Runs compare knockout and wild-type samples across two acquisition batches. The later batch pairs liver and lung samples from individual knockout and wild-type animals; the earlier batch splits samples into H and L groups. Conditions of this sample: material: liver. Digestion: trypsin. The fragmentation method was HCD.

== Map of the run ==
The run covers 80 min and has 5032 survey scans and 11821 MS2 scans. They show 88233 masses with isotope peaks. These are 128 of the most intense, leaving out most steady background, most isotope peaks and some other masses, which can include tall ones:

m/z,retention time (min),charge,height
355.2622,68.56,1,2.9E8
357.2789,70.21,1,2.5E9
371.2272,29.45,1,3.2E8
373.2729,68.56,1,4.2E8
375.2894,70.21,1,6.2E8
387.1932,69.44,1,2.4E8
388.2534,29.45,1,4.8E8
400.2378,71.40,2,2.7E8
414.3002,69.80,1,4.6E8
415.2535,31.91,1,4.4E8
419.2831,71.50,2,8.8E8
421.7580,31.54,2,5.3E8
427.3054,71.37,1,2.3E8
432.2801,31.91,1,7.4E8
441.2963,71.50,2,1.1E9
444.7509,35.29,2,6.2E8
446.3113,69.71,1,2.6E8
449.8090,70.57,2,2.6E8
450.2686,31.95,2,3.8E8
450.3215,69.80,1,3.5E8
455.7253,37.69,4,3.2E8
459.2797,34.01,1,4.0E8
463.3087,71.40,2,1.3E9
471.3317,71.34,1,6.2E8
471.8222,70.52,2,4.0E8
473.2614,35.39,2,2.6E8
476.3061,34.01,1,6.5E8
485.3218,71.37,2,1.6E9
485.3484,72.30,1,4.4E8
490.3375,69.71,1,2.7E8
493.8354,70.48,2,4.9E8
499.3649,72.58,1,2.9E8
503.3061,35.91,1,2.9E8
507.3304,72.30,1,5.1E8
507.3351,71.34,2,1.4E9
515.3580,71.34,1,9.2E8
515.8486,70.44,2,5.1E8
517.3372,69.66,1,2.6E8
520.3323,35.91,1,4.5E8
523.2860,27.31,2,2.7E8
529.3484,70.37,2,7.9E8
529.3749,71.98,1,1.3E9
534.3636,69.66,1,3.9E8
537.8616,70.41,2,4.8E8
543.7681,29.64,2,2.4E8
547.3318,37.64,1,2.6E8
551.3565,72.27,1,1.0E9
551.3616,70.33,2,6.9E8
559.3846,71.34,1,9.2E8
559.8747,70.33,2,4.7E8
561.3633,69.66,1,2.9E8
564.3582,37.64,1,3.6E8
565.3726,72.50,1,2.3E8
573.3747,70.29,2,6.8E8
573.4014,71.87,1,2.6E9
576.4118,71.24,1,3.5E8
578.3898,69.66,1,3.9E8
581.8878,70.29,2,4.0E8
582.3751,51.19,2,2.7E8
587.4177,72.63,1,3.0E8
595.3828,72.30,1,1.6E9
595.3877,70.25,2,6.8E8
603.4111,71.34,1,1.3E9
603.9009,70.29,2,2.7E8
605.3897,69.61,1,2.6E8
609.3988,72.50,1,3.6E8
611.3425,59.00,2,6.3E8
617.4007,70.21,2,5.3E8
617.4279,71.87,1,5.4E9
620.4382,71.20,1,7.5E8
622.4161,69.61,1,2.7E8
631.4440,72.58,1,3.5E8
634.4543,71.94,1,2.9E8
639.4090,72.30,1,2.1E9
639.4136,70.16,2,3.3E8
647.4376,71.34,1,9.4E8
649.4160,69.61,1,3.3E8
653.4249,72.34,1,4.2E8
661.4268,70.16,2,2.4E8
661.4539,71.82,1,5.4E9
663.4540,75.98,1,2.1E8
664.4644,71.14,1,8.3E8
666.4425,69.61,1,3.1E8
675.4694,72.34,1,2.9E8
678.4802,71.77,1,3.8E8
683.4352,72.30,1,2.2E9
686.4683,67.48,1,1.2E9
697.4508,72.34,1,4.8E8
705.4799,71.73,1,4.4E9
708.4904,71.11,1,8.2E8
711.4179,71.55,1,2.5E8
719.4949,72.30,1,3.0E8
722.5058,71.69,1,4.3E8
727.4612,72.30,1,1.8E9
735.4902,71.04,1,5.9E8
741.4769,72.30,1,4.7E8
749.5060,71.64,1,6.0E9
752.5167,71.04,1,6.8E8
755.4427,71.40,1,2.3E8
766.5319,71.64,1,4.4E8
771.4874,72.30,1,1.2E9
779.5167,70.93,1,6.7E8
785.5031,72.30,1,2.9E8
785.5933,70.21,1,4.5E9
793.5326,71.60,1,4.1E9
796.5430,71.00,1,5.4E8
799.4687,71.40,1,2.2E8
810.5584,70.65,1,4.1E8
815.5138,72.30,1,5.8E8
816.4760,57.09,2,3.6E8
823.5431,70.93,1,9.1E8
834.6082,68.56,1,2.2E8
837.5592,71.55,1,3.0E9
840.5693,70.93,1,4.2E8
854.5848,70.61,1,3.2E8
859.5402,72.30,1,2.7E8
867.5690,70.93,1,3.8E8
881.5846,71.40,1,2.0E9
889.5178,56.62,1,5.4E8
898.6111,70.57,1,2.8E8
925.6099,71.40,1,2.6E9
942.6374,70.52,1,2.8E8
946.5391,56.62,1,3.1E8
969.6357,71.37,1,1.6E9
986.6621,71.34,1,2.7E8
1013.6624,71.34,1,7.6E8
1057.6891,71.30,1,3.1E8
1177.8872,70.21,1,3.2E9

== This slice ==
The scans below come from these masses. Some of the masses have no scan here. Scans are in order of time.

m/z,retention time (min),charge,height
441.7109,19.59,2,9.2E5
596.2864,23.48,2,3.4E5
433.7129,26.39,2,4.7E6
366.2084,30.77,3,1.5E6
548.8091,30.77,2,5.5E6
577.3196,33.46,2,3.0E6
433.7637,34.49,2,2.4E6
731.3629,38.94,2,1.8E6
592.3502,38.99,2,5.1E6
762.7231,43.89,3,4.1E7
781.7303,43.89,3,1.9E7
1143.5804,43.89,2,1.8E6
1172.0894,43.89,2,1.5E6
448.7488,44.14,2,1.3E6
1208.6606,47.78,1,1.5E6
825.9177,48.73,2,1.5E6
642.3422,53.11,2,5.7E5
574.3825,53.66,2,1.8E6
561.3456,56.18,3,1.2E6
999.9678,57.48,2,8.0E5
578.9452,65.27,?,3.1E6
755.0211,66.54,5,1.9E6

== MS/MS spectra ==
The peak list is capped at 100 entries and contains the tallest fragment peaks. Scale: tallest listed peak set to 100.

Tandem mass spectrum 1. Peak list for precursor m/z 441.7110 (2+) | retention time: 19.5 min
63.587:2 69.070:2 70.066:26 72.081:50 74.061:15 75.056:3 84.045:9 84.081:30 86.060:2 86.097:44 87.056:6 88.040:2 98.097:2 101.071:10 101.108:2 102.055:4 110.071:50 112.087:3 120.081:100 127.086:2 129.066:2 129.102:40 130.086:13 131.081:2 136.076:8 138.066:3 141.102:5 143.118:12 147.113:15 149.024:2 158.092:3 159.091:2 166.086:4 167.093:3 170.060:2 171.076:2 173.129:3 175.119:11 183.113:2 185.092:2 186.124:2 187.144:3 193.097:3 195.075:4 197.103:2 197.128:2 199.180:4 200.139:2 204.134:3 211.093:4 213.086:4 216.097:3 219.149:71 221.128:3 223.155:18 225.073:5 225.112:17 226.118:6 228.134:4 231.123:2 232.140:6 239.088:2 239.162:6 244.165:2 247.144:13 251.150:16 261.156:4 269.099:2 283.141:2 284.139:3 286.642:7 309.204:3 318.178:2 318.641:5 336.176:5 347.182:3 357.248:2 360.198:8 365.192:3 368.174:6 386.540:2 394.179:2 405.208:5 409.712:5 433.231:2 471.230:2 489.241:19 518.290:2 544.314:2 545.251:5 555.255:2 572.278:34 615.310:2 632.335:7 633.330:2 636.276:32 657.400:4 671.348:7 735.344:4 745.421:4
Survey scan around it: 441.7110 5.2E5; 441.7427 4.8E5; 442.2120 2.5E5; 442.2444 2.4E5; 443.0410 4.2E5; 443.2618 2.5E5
Candidate peptides:
  FVM(+15.99)EQGR: 0.99
Matched peaks:
175.119 y1
232.140 y2
360.198 y3
489.241 y4
636.276 y5
318.641 y5^2
735.344 y6
368.174 y6^2
247.144 b2
394.179 b3
158.092 y1-17
471.230 y4-18
572.278 y5-64
286.642 y5-64^2
671.348 y6-64
336.176 y6-64^2
219.149 a2
409.712 p-64^2
72.081 V immonium
84.045 E-18 immonium
101.071 Q immonium
102.055 E immonium
112.087 R-17 immonium
120.081 F immonium

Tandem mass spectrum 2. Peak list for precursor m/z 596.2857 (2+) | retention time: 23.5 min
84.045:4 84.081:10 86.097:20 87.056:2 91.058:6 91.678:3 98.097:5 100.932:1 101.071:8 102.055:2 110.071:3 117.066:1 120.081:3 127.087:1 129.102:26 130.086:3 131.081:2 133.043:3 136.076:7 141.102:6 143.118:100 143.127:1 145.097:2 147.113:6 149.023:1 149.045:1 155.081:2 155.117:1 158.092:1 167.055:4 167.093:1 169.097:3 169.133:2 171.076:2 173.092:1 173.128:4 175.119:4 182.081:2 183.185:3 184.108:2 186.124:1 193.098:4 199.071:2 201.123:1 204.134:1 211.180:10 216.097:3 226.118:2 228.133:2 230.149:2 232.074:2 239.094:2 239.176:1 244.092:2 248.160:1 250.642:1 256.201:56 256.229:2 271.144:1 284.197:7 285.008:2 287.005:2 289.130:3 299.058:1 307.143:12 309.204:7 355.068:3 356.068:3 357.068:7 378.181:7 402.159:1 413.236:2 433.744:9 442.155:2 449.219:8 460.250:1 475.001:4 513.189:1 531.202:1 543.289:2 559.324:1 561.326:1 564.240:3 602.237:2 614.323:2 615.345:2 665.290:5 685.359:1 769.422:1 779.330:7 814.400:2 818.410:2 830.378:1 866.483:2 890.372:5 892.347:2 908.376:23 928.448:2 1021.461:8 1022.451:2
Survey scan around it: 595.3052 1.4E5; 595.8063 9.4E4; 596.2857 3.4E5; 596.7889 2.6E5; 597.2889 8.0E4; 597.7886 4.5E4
Candidate peptides:
  (+57.02)-LIENTDAAC(+57.02)K: 0.85
Matched peaks:
147.113 y1
307.143 y2
378.181 y3
449.219 y4
564.240 y5
665.290 y6
779.330 y7
908.376 y8
1021.461 y9
284.197 b2
413.236 b3
814.400 b7
129.102 y1-18
130.086 y1-17
289.130 y2-18
890.372 y8-18
143.118 a1
256.201 a2
216.097 int. NT
232.074 int. AC(+57.02)
244.092 int. EN
402.159 int. NTDA
84.045 E-18 immonium
84.081 K-17 immonium
86.097 L/I immonium
87.056 N immonium
102.055 E immonium
133.043 C(cam) immonium

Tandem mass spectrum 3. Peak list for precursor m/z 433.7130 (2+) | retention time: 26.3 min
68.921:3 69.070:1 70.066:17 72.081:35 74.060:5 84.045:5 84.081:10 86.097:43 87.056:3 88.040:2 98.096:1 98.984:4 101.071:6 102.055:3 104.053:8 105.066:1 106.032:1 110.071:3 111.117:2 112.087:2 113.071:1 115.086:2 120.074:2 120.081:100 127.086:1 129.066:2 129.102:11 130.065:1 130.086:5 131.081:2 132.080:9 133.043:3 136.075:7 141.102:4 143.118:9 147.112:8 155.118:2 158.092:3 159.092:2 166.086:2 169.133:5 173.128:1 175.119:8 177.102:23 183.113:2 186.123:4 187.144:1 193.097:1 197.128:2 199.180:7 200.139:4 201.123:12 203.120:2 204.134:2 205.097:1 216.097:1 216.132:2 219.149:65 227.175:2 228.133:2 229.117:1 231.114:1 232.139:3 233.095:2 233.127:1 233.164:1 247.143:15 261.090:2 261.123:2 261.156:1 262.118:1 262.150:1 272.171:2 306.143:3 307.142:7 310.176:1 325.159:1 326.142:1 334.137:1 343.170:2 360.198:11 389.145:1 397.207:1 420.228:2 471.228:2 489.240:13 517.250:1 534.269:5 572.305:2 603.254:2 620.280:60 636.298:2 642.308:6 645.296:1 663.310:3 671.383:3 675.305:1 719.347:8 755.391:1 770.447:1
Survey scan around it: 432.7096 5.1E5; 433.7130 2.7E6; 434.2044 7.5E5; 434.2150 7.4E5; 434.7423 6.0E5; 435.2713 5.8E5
Against scan 1, the neutral mass is about 16.00 Da lighter. Recurring here: scan 1's b2, y1, y2, y3 and y4. Shifted by that mass: that scan's y5 to 620.280, y6 to 719.347.
Candidate peptides:
  FVMEQGR: 0.99
Matched peaks:
175.119 y1
232.139 y2
360.198 y3
489.240 y4
620.280 y5
719.347 y6
247.143 b2
158.092 y1-17
343.170 y3-17
471.228 y4-18
603.254 y5-17
219.149 a2
203.120 int. VM-28
231.114 int. VM
233.095 int. ME-28
261.090 int. ME
389.145 int. MEQ
72.081 V immonium
84.045 E-18 immonium
101.071 Q immonium
102.055 E immonium
104.053 M immonium
112.087 R-17 immonium
120.081 F immonium

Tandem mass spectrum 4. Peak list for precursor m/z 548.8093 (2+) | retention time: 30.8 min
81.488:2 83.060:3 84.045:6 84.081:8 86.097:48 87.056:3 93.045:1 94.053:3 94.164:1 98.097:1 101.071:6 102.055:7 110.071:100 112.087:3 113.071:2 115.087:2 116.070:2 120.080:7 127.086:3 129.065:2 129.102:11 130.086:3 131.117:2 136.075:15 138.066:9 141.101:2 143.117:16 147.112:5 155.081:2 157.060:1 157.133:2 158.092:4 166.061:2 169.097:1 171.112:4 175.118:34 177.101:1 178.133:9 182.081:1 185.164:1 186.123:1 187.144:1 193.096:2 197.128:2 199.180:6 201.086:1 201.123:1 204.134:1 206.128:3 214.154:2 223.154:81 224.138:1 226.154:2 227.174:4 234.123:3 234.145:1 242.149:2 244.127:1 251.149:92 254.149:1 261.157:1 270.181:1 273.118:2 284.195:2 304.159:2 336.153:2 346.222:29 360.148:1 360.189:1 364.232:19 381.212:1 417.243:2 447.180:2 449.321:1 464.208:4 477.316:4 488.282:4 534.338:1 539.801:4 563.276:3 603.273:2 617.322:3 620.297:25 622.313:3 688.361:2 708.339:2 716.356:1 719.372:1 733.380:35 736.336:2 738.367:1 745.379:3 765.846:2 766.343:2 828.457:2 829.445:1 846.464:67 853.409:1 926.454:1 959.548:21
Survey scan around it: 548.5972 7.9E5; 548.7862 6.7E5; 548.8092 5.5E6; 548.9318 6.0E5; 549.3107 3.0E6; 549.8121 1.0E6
Candidate peptides:
  HLIIGVSSDR: 0.99
Matched peaks:
175.118 y1
464.208 y4
563.276 y5
620.297 y6
733.380 y7
846.464 y8
959.548 y9
251.149 b2
364.232 b3
477.316 b4
534.338 b5
158.092 y1-17
273.118 y2-17
360.148 y3-17
447.180 y4-17
603.273 y6-17
716.356 y7-17
828.457 y8-18
829.445 y8-17
346.222 b3-18
223.154 a2
449.321 a4
539.801 p-18^2
143.117 int. IG-28
171.112 int. IG
199.180 int. LI-28
227.174 int. LI
244.127 int. GVS
270.181 int. IGV
284.195 int. IIG
86.097 L/I immonium
110.071 H immonium
112.087 R-17 immonium

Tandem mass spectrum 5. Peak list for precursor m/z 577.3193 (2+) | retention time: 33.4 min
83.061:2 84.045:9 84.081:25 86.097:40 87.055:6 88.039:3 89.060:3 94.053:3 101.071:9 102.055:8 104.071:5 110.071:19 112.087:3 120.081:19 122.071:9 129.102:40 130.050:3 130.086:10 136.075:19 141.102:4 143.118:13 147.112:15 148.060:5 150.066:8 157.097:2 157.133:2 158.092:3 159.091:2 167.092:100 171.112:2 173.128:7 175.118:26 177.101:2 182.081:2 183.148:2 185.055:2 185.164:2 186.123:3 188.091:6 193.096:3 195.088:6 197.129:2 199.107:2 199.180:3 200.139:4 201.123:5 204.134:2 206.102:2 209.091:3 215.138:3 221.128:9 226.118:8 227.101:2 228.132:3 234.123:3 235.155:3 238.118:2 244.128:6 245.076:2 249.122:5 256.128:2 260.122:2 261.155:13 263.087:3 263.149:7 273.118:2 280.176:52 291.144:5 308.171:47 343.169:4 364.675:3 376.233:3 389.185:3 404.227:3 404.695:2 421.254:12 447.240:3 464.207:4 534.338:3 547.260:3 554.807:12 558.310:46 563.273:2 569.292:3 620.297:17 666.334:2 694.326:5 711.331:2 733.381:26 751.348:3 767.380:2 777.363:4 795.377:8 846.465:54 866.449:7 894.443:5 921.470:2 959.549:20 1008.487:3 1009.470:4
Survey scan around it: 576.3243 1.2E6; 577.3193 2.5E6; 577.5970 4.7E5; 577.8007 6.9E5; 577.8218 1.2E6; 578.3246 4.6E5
Against scan 4, this peptide measures about 57.02 Da heavier. Recurring here: scan 4's y1, y4, y5, y6, y7, y8 and y9. Shifted by that mass: scan 4's b2 to 308.171, b3 to 421.254, b4 to 534.338.
Candidate peptides:
  H(+57.02)LIIGVSSDR: 0.50
  (+57.02)-HLIIGVSSDR: 0.40
The site of the modification is ambiguous.
Matched peaks, assuming the first:
175.118 y1
464.207 y4
563.273 y5
620.297 y6
733.381 y7
846.465 y8
959.549 y9
308.171 b2
421.254 b3
534.338 b4
158.092 y1-17
273.118 y2-17
167.092 a1
280.176 a2
129.102 int. GV-28
143.118 int. IG-28
157.097 int. GV
171.112 int. IG
226.118 int. GVS-18
244.128 int. GVS
86.097 L/I immonium
88.039 D immonium
110.071 H immonium
112.087 R-17 immonium

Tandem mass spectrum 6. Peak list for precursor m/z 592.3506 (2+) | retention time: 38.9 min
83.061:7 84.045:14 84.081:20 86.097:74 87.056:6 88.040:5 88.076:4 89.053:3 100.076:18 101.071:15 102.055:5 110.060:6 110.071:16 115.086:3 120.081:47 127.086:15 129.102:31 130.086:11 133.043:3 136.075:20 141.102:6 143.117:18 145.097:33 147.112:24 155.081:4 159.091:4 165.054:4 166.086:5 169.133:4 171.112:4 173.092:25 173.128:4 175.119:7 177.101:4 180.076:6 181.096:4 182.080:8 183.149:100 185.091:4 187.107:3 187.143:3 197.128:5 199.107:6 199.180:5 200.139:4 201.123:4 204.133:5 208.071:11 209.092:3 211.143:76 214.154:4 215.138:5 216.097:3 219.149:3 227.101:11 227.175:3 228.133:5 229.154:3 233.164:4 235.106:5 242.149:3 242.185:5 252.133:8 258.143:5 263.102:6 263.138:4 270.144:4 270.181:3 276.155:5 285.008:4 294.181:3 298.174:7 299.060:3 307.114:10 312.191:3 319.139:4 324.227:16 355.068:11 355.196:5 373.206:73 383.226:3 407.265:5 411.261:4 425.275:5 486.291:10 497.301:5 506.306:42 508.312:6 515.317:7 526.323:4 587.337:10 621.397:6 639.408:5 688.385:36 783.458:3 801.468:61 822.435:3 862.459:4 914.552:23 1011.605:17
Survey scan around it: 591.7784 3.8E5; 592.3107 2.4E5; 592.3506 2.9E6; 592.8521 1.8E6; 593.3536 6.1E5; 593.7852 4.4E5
Candidate peptides:
  ATPLLTTLPEK: 0.99
Matched peaks:
147.112 y1
276.155 y2
373.206 y3
486.291 y4
587.337 y5
688.385 y6
801.468 y7
914.552 y8
1011.605 y9
506.306 y9^2
173.092 b2
270.144 b3
383.226 b4
129.102 y1-18
130.086 y1-17
258.143 y2-18
355.196 y3-18
783.458 y7-18
497.301 y9-18^2
155.081 b2-18
252.133 b3-18
145.097 a2
242.149 a3
171.112 int. TP-28
181.096 int. TP-18
183.149 int. PL-28
187.143 int. LT-28
197.128 int. LT-18
199.107 int. TP
199.180 int. LL-28
209.092 int. PE-18
211.143 int. PL
215.138 int. LT
227.101 int. PE
227.175 int. LL
294.181 int. TPL-18
312.191 int. TPL
324.227 int. PLL
425.275 int. TPLL
526.323 int. PLLTT
639.408 int. PLLTTL
84.045 E-18 immonium
84.081 K-17 immonium
86.097 L/I immonium
102.055 E immonium

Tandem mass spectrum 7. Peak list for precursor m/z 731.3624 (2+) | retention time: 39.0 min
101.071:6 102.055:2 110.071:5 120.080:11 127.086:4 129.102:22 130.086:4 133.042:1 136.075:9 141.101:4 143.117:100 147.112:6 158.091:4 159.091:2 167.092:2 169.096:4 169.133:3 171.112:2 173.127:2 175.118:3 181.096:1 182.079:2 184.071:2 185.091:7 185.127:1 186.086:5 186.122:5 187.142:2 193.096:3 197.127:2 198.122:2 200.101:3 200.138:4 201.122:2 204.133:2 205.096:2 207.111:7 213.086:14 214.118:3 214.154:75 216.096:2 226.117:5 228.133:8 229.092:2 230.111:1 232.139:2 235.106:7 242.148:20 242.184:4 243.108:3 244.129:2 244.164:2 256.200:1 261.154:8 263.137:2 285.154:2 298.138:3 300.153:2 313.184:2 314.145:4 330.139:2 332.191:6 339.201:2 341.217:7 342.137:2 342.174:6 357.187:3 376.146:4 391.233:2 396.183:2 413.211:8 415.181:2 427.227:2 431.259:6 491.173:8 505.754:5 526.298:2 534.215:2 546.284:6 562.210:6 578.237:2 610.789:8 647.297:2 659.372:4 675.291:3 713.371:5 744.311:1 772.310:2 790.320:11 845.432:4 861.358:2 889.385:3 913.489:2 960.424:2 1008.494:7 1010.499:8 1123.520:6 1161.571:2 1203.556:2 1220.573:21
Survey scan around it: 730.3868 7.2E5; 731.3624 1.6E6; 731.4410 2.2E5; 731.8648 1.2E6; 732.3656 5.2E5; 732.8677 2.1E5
Candidate peptides:
  (+57.02)-LAPDYDALDVANK: 0.85
Matched peaks:
147.112 y1
261.154 y2
332.191 y3
431.259 y4
546.284 y5
659.372 y6
845.432 y8
1008.494 y9
1123.520 y10
1220.573 y11
610.789 y11^2
171.112 b1
242.148 b2
339.201 b3
129.102 y1-18
130.086 y1-17
244.129 y2-17
1203.556 y11-17
143.117 a1
214.154 a2
141.101 int. AP-28
158.091 int. AN-28
169.096 int. AP
185.091 int. PD-28
185.127 int. AL
186.086 int. AN
213.086 int. PD
285.154 int. VAN
300.153 int. DAL
376.146 int. PDY
415.181 int. DALD
491.173 int. PDYD
562.210 int. PDYDA
675.291 int. PDYDAL
136.075 Y immonium

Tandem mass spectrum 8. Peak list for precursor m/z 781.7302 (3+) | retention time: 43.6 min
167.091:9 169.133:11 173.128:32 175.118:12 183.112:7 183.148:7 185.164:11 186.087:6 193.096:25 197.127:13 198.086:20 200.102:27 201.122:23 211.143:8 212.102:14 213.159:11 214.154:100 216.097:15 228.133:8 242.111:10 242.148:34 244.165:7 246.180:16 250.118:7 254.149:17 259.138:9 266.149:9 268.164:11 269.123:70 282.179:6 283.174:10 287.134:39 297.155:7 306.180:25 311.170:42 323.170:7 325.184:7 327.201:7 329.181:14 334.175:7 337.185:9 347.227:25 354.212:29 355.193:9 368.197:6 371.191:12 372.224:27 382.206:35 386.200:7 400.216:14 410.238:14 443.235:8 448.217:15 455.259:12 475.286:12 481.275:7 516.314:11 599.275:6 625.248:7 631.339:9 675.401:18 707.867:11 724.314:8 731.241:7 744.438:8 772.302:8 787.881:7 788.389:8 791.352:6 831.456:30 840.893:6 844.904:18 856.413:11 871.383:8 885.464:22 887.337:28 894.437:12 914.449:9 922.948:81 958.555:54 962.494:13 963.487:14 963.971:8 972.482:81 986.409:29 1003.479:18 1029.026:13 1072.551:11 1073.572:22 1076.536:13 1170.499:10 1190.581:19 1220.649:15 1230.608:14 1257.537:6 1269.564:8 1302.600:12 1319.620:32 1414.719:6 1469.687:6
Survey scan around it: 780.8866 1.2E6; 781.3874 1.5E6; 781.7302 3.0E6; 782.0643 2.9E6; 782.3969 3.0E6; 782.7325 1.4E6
Candidate peptides:
  AGASIVGVNC(+57.02)H(+57.02)FDPSVSLQTVK: 0.90
Matched peaks:
246.180 y2
347.227 y3
475.286 y4
675.401 y6
958.555 y9
1073.572 y10
1220.649 y11
1414.719 y12
707.867 y12^2
787.881 y13^2
844.904 y14^2
894.437 y15^2
922.948 y16^2
972.482 y17^2
1029.026 y18^2
200.102 b3
287.134 b4
400.216 b5
963.971 y17-17^2
269.123 b4-18
382.206 b5-18
481.275 b6-18
259.138 a4
372.224 a5
198.086 int. GAS-18
216.097 int. GAS
311.170 int. SLQ-18
329.181 int. SLQ
371.191 int. PSVS
788.389 y13^2 13C

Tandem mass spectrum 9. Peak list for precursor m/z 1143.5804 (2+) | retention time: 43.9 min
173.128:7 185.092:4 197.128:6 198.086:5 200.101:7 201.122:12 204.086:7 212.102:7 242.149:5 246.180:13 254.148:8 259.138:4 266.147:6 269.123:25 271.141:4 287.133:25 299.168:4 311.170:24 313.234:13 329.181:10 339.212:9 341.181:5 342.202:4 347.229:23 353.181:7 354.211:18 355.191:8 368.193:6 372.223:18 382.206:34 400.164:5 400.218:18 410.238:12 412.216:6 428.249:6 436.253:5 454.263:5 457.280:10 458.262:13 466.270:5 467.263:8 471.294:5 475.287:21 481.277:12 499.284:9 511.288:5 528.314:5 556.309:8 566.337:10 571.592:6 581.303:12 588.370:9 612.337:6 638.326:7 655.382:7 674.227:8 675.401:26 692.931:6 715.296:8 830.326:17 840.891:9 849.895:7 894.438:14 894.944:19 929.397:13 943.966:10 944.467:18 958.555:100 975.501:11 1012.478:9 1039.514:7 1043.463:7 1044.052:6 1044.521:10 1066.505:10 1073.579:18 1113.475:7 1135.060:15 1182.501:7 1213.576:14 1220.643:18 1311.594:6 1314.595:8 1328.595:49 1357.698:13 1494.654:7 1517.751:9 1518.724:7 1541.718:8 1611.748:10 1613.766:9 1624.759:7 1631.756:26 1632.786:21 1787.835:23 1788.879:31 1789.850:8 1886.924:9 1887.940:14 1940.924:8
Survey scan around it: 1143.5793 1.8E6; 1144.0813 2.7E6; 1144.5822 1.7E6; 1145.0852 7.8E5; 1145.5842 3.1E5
Against scan 8, this peptide measures about 57.02 Da lighter. Shared peaks include scan 8's b5, y2, y3, y4, y6, y9, y10 and y11. Moved by the same mass, divided by the ion's charge: scan 8's y12 to 1357.698, y16^2 to 894.438, y17^2 to 943.966.
Candidate peptides:
  AGASIVGVNC(+57.02)HFDPSVSLQTVK: 0.99
Matched peaks:
246.180 y2
347.229 y3
475.287 y4
588.370 y5
675.401 y6
958.555 y9
1073.579 y10
1220.643 y11
1357.698 y12
1517.751 y13
1631.756 y14
894.438 y16^2
1886.924 y17
943.966 y17^2
200.101 b3
287.133 b4
400.218 b5
499.284 b6
556.309 b7
655.382 b8
1066.505 b11
1213.576 b12
1328.595 b13
1611.748 b16
849.895 b17^2
457.280 y4-18
458.262 y4-17
1613.766 y14-18
269.123 b4-18
382.206 b5-18
481.277 b6-18
1311.594 b13-17
1494.654 b15-18
840.891 b17-18^2
1012.478 b20-17^2
259.138 a4
372.223 a5
471.294 a6
528.314 a7
1135.060 p-17^2
173.128 int. SI-28
185.092 int. PS
201.122 int. SI
242.149 int. LQ
271.141 int. GVN
311.170 int. SLQ-18
329.181 int. SLQ
428.249 int. VSLQ
612.337 int. PSVSLQ
894.944 y16^2 13C
944.467 y17^2 13C
1887.940 y17 13C

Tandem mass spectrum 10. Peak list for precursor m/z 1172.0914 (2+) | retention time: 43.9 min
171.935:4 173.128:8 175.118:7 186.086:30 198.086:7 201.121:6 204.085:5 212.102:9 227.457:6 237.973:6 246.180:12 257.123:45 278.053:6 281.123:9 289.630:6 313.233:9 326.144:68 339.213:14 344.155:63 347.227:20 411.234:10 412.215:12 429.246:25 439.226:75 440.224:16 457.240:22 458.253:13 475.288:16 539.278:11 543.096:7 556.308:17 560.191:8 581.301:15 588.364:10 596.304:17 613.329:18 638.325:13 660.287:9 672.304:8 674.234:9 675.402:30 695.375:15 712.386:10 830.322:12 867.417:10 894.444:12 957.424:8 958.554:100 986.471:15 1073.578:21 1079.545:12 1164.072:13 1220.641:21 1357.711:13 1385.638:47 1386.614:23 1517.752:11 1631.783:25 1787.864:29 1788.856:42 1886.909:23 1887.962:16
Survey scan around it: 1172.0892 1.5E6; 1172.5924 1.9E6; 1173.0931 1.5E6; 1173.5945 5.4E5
Same neutral mass as scan 8, in a different charge state and at about the same time. A modification may sit on another residue here, which would move the fragments between the two sites. Recurring here: that scan's y2, y3, y4, y6, y9, y10 and y11.
Candidate peptides:
  (+57.02)-AGASIVGVNC(+57.02)HFDPSVSLQTVK: 0.75
Matched peaks:
246.180 y2
347.227 y3
475.288 y4
588.364 y5
675.402 y6
958.554 y9
1073.578 y10
1220.641 y11
1357.711 y12
1517.752 y13
1631.783 y14
1787.864 y16
894.444 y16^2
1079.545 y20^2
186.086 b2
257.123 b3
344.155 b4
457.240 b5
556.308 b6
613.329 b7
712.386 b8
986.471 b10
1385.638 b13
458.253 y4-17
326.144 b4-18
439.226 b5-18
429.246 a5
173.128 int. SI-28
201.121 int. SI
560.191 int. C(+57.02)HFD
1788.856 y16 13C

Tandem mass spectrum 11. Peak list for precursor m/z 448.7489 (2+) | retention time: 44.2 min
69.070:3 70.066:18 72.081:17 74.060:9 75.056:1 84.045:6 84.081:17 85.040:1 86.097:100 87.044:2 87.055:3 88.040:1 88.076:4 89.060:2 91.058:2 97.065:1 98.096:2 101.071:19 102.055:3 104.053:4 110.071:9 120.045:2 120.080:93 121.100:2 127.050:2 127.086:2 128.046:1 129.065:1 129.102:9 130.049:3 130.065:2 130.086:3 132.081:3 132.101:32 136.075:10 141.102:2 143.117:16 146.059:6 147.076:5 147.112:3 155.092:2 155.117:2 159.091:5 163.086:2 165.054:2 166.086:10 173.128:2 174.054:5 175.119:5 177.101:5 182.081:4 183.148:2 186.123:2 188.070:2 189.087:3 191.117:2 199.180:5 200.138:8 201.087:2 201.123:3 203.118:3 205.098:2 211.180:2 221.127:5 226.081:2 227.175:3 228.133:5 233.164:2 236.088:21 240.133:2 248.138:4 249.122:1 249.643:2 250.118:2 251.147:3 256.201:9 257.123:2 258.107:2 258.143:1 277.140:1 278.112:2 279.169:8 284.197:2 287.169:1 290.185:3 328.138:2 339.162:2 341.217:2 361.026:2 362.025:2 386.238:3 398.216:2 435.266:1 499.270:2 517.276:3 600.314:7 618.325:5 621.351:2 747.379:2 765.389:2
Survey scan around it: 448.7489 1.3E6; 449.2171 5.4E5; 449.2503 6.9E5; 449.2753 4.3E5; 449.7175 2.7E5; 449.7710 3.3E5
Candidate peptides:
  KGTVMTFL: 0.98
Matched peaks:
132.101 y1
279.169 y2
186.123 b2
287.169 b3
386.238 b4
517.276 b5
618.325 b6
765.389 b7
499.270 b5-18
600.314 b6-18
747.379 b7-18
173.128 int. TV-28
201.123 int. TV
221.127 int. TF-28
240.133 int. GTV-18
249.122 int. TF
258.143 int. GTV
72.081 V immonium
74.060 T immonium
84.081 K-17 immonium
86.097 L/I immonium
104.053 M immonium
120.080 F immonium

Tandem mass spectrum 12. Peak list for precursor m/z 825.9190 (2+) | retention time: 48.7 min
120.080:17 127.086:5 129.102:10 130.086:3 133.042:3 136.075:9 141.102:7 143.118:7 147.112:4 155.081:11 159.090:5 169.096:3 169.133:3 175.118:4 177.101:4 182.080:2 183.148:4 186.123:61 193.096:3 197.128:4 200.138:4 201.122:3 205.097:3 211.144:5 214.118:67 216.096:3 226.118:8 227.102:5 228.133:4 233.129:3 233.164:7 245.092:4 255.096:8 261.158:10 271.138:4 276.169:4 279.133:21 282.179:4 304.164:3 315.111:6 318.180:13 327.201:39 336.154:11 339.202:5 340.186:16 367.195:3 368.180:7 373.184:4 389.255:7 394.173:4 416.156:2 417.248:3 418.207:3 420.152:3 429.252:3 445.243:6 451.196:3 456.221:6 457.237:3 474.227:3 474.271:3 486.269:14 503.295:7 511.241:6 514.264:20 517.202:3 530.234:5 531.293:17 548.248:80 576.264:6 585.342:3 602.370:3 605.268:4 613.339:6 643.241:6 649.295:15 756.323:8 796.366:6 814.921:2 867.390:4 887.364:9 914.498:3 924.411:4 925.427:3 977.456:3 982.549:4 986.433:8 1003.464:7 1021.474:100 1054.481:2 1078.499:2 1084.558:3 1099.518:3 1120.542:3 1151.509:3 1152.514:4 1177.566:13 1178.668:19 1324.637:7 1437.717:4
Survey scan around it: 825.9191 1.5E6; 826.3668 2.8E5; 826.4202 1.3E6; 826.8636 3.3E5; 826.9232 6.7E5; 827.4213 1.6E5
Candidate peptides:
  (+57.02)-GVLFGVPGAFTPGC(+57.02)SK: 0.70
Matched peaks:
147.112 y1
394.173 y3
451.196 y4
548.248 y5
649.295 y6
796.366 y7
1021.474 y10
511.241 y10^2
1120.542 y11
1177.566 y12
1324.637 y13
1437.717 y14
214.118 b2
327.201 b3
474.271 b4
531.293 b5
129.102 y1-18
130.086 y1-17
530.234 y5-18
1003.464 y10-18
186.123 a2
503.295 a5
127.086 int. PG-28
155.081 int. PG
169.133 int. VP-28
177.101 int. FG-28
197.128 int. VP
205.097 int. FG
226.118 int. PGA
233.164 int. LF-28
261.158 int. LF
304.164 int. FGV
315.111 int. PGC(+57.02)
318.180 int. LFG
373.184 int. PGAF
416.156 int. TPGC(+57.02)
417.248 int. VLFG
120.080 F immonium
133.042 C(cam) immonium

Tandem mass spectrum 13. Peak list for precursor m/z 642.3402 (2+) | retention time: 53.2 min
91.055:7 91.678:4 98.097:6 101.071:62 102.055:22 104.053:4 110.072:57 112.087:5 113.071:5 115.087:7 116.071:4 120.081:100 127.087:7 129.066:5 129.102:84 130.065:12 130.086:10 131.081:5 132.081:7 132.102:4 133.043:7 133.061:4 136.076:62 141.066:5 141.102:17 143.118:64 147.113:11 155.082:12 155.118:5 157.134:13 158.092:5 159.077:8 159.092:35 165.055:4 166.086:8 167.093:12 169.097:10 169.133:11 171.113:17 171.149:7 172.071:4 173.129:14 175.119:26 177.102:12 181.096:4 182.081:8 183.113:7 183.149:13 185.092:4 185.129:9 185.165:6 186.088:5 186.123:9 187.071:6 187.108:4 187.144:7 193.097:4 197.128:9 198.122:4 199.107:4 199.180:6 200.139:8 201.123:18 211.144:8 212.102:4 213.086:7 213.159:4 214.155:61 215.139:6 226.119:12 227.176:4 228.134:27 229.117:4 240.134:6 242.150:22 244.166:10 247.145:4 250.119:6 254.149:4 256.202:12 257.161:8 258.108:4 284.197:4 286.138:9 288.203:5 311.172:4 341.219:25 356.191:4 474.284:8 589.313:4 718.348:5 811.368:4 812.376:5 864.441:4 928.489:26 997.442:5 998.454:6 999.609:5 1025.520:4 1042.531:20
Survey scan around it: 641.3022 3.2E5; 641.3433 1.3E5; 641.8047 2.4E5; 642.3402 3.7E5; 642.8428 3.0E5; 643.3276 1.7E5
Candidate peptides:
  (+57.02)-ALNPLEDWLR: 0.65
Matched peaks:
175.119 y1
288.203 y2
474.284 y3
589.313 y4
718.348 y5
928.489 y7
1042.531 y8
129.066 b1
242.150 b2
356.191 b3
158.092 y1-17
101.071 a1
214.155 a2
102.055 E immonium
112.087 R-17 immonium
159.092 W immonium

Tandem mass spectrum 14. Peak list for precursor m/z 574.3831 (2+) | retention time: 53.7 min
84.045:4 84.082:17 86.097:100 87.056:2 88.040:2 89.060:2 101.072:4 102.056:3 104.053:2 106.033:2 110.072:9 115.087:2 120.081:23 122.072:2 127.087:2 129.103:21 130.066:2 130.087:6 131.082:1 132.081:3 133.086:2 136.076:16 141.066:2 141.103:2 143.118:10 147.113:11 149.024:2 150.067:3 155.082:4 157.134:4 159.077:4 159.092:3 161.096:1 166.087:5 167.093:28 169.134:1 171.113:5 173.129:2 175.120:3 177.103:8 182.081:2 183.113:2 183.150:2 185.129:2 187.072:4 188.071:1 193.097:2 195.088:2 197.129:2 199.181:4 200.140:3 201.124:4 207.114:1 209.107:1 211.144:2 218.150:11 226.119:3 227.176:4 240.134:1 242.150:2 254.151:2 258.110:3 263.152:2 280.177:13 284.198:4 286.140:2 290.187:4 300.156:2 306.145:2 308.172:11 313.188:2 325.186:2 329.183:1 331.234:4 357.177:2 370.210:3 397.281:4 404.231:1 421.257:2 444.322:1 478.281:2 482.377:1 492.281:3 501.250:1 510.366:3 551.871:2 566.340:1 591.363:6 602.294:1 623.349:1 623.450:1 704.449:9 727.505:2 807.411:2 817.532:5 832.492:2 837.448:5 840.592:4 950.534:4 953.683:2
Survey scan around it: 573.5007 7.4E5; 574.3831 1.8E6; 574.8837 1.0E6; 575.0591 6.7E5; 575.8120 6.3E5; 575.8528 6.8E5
Candidate peptides:
  (+57.02)-HLLGLLLIAK: 0.85
  H(+57.02)LLGLLLIAK: 0.05
The site of the modification is ambiguous.
Matched peaks, assuming the first:
147.113 y1
218.150 y2
331.234 y3
444.322 y4
727.505 y7
840.592 y8
953.683 y9
195.088 b1
308.172 b2
421.257 b3
478.281 b4
591.363 b5
704.449 b6
817.532 b7
129.103 y1-18
130.087 y1-17
200.140 y2-18
201.124 y2-17
167.093 a1
280.177 a2
143.118 int. LG-28
157.134 int. IA-28
171.113 int. LG
185.129 int. IA
199.181 int. LL-28
227.176 int. LL
284.198 int. LLG
397.281 int. LLGL
84.082 K-17 immonium
86.097 L/I immonium
110.072 H immonium

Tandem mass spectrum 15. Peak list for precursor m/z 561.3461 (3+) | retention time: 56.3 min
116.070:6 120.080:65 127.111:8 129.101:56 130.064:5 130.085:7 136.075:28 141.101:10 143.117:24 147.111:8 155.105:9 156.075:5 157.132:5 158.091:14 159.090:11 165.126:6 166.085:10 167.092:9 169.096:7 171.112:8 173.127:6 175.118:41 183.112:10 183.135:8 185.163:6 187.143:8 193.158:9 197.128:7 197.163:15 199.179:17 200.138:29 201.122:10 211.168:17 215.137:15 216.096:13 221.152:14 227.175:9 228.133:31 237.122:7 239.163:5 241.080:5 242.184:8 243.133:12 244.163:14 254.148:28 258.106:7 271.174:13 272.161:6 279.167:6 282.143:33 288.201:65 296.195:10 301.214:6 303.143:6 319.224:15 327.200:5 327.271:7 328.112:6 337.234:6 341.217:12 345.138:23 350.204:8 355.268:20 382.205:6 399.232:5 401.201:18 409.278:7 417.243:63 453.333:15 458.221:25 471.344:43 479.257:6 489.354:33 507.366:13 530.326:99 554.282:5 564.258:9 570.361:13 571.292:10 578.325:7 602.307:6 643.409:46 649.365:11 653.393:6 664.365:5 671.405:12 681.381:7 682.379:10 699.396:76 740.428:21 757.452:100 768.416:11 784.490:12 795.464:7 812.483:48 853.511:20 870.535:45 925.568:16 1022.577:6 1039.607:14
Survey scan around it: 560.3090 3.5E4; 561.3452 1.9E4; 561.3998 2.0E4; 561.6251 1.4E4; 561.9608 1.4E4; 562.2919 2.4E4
Candidate peptides:
  KIISQEILNLIELR: 0.99
Matched peaks:
175.118 y1
288.201 y2
417.243 y3
530.326 y4
643.409 y5
757.452 y6
870.535 y7
242.184 b2
355.268 b3
570.361 b5
699.396 b6
350.204 b6^2
812.483 b7
925.568 b8
1039.607 b9
158.091 y1-17
271.174 y2-17
399.232 y3-18
740.428 y6-17
853.511 y7-17
682.379 b6-17
795.464 b7-17
1022.577 b9-17
327.271 a3
671.405 a6
784.490 a7
173.127 int. IS-28
183.112 int. IS-18
199.179 int. II-28
200.138 int. LN-28
201.122 int. IS
215.137 int. EI-28
216.096 int. SQ
227.175 int. II
228.133 int. LN
243.133 int. EI
258.106 int. QE
341.217 int. ILN
345.138 int. SQE
458.221 int. ISQE

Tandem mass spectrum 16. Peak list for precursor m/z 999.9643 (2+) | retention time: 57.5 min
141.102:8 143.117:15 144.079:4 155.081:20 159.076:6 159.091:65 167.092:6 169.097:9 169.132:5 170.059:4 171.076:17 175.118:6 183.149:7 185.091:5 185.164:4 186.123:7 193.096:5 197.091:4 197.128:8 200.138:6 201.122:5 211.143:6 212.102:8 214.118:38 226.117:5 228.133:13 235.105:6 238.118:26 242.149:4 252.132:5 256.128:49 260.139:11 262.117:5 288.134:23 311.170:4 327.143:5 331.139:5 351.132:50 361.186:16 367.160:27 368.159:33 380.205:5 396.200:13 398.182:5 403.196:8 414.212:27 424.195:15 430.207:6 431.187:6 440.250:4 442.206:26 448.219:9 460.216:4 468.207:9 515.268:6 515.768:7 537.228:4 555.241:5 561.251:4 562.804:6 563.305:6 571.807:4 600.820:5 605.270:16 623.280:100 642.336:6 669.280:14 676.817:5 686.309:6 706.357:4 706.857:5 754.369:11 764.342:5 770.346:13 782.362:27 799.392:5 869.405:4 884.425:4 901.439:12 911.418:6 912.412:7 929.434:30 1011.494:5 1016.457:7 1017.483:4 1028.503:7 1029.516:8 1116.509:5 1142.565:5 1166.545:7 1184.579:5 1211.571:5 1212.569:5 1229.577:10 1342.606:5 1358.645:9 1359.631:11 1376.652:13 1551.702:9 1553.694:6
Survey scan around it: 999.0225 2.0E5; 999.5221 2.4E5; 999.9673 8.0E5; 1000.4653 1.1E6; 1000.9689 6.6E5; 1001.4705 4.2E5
Candidate peptides:
  VNFSPPGDTSNLFPGTWY: 0.90
Matched peaks:
368.159 y2
623.280 y5
770.346 y6
1551.702 y14
214.118 b2
361.186 b3
448.219 b4
1229.577 b12
1376.652 b13
605.270 y5-18
197.091 b2-17
430.207 b4-18
431.187 b4-17
1211.571 b12-18
1358.645 b13-18
1359.631 b13-17
186.123 a2
238.118 int. PGT-18
252.132 int. PPG
256.128 int. PGT
367.160 int. PPGD
403.196 int. FPGT
442.206 int. PGTW
468.207 int. PPGDT
555.241 int. PPGDTS
159.091 W immonium
1212.569 b12-18 13C

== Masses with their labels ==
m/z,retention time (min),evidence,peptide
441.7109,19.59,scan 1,FVM(+15.99)EQGR
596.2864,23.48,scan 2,(+57.02)-LIENTDAAC(+57.02)K
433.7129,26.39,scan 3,FVMEQGR
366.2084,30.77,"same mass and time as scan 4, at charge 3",HLIIGVSSDR
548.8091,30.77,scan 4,HLIIGVSSDR
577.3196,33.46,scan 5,H(+57.02)LIIGVSSDR (site uncertain)
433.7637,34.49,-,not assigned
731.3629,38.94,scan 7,(+57.02)-LAPDYDALDVANK
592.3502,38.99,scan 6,ATPLLTTLPEK
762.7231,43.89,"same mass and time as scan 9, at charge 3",AGASIVGVNC(+57.02)HFDPSVSLQTVK
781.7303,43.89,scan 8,AGASIVGVNC(+57.02)H(+57.02)FDPSVSLQTVK
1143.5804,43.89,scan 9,AGASIVGVNC(+57.02)HFDPSVSLQTVK
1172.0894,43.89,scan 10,(+57.02)-AGASIVGVNC(+57.02)HFDPSVSLQTVK (uncertain)
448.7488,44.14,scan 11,KGTVMTFL
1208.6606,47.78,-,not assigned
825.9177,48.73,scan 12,(+57.02)-GVLFGVPGAFTPGC(+57.02)SK (uncertain)
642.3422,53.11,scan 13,(+57.02)-ALNPLEDWLR (uncertain)
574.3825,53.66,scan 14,(+57.02)-HLLGLLLIAK (site uncertain)
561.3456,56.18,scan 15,KIISQEILNLIELR
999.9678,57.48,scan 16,VNFSPPGDTSNLFPGTWY
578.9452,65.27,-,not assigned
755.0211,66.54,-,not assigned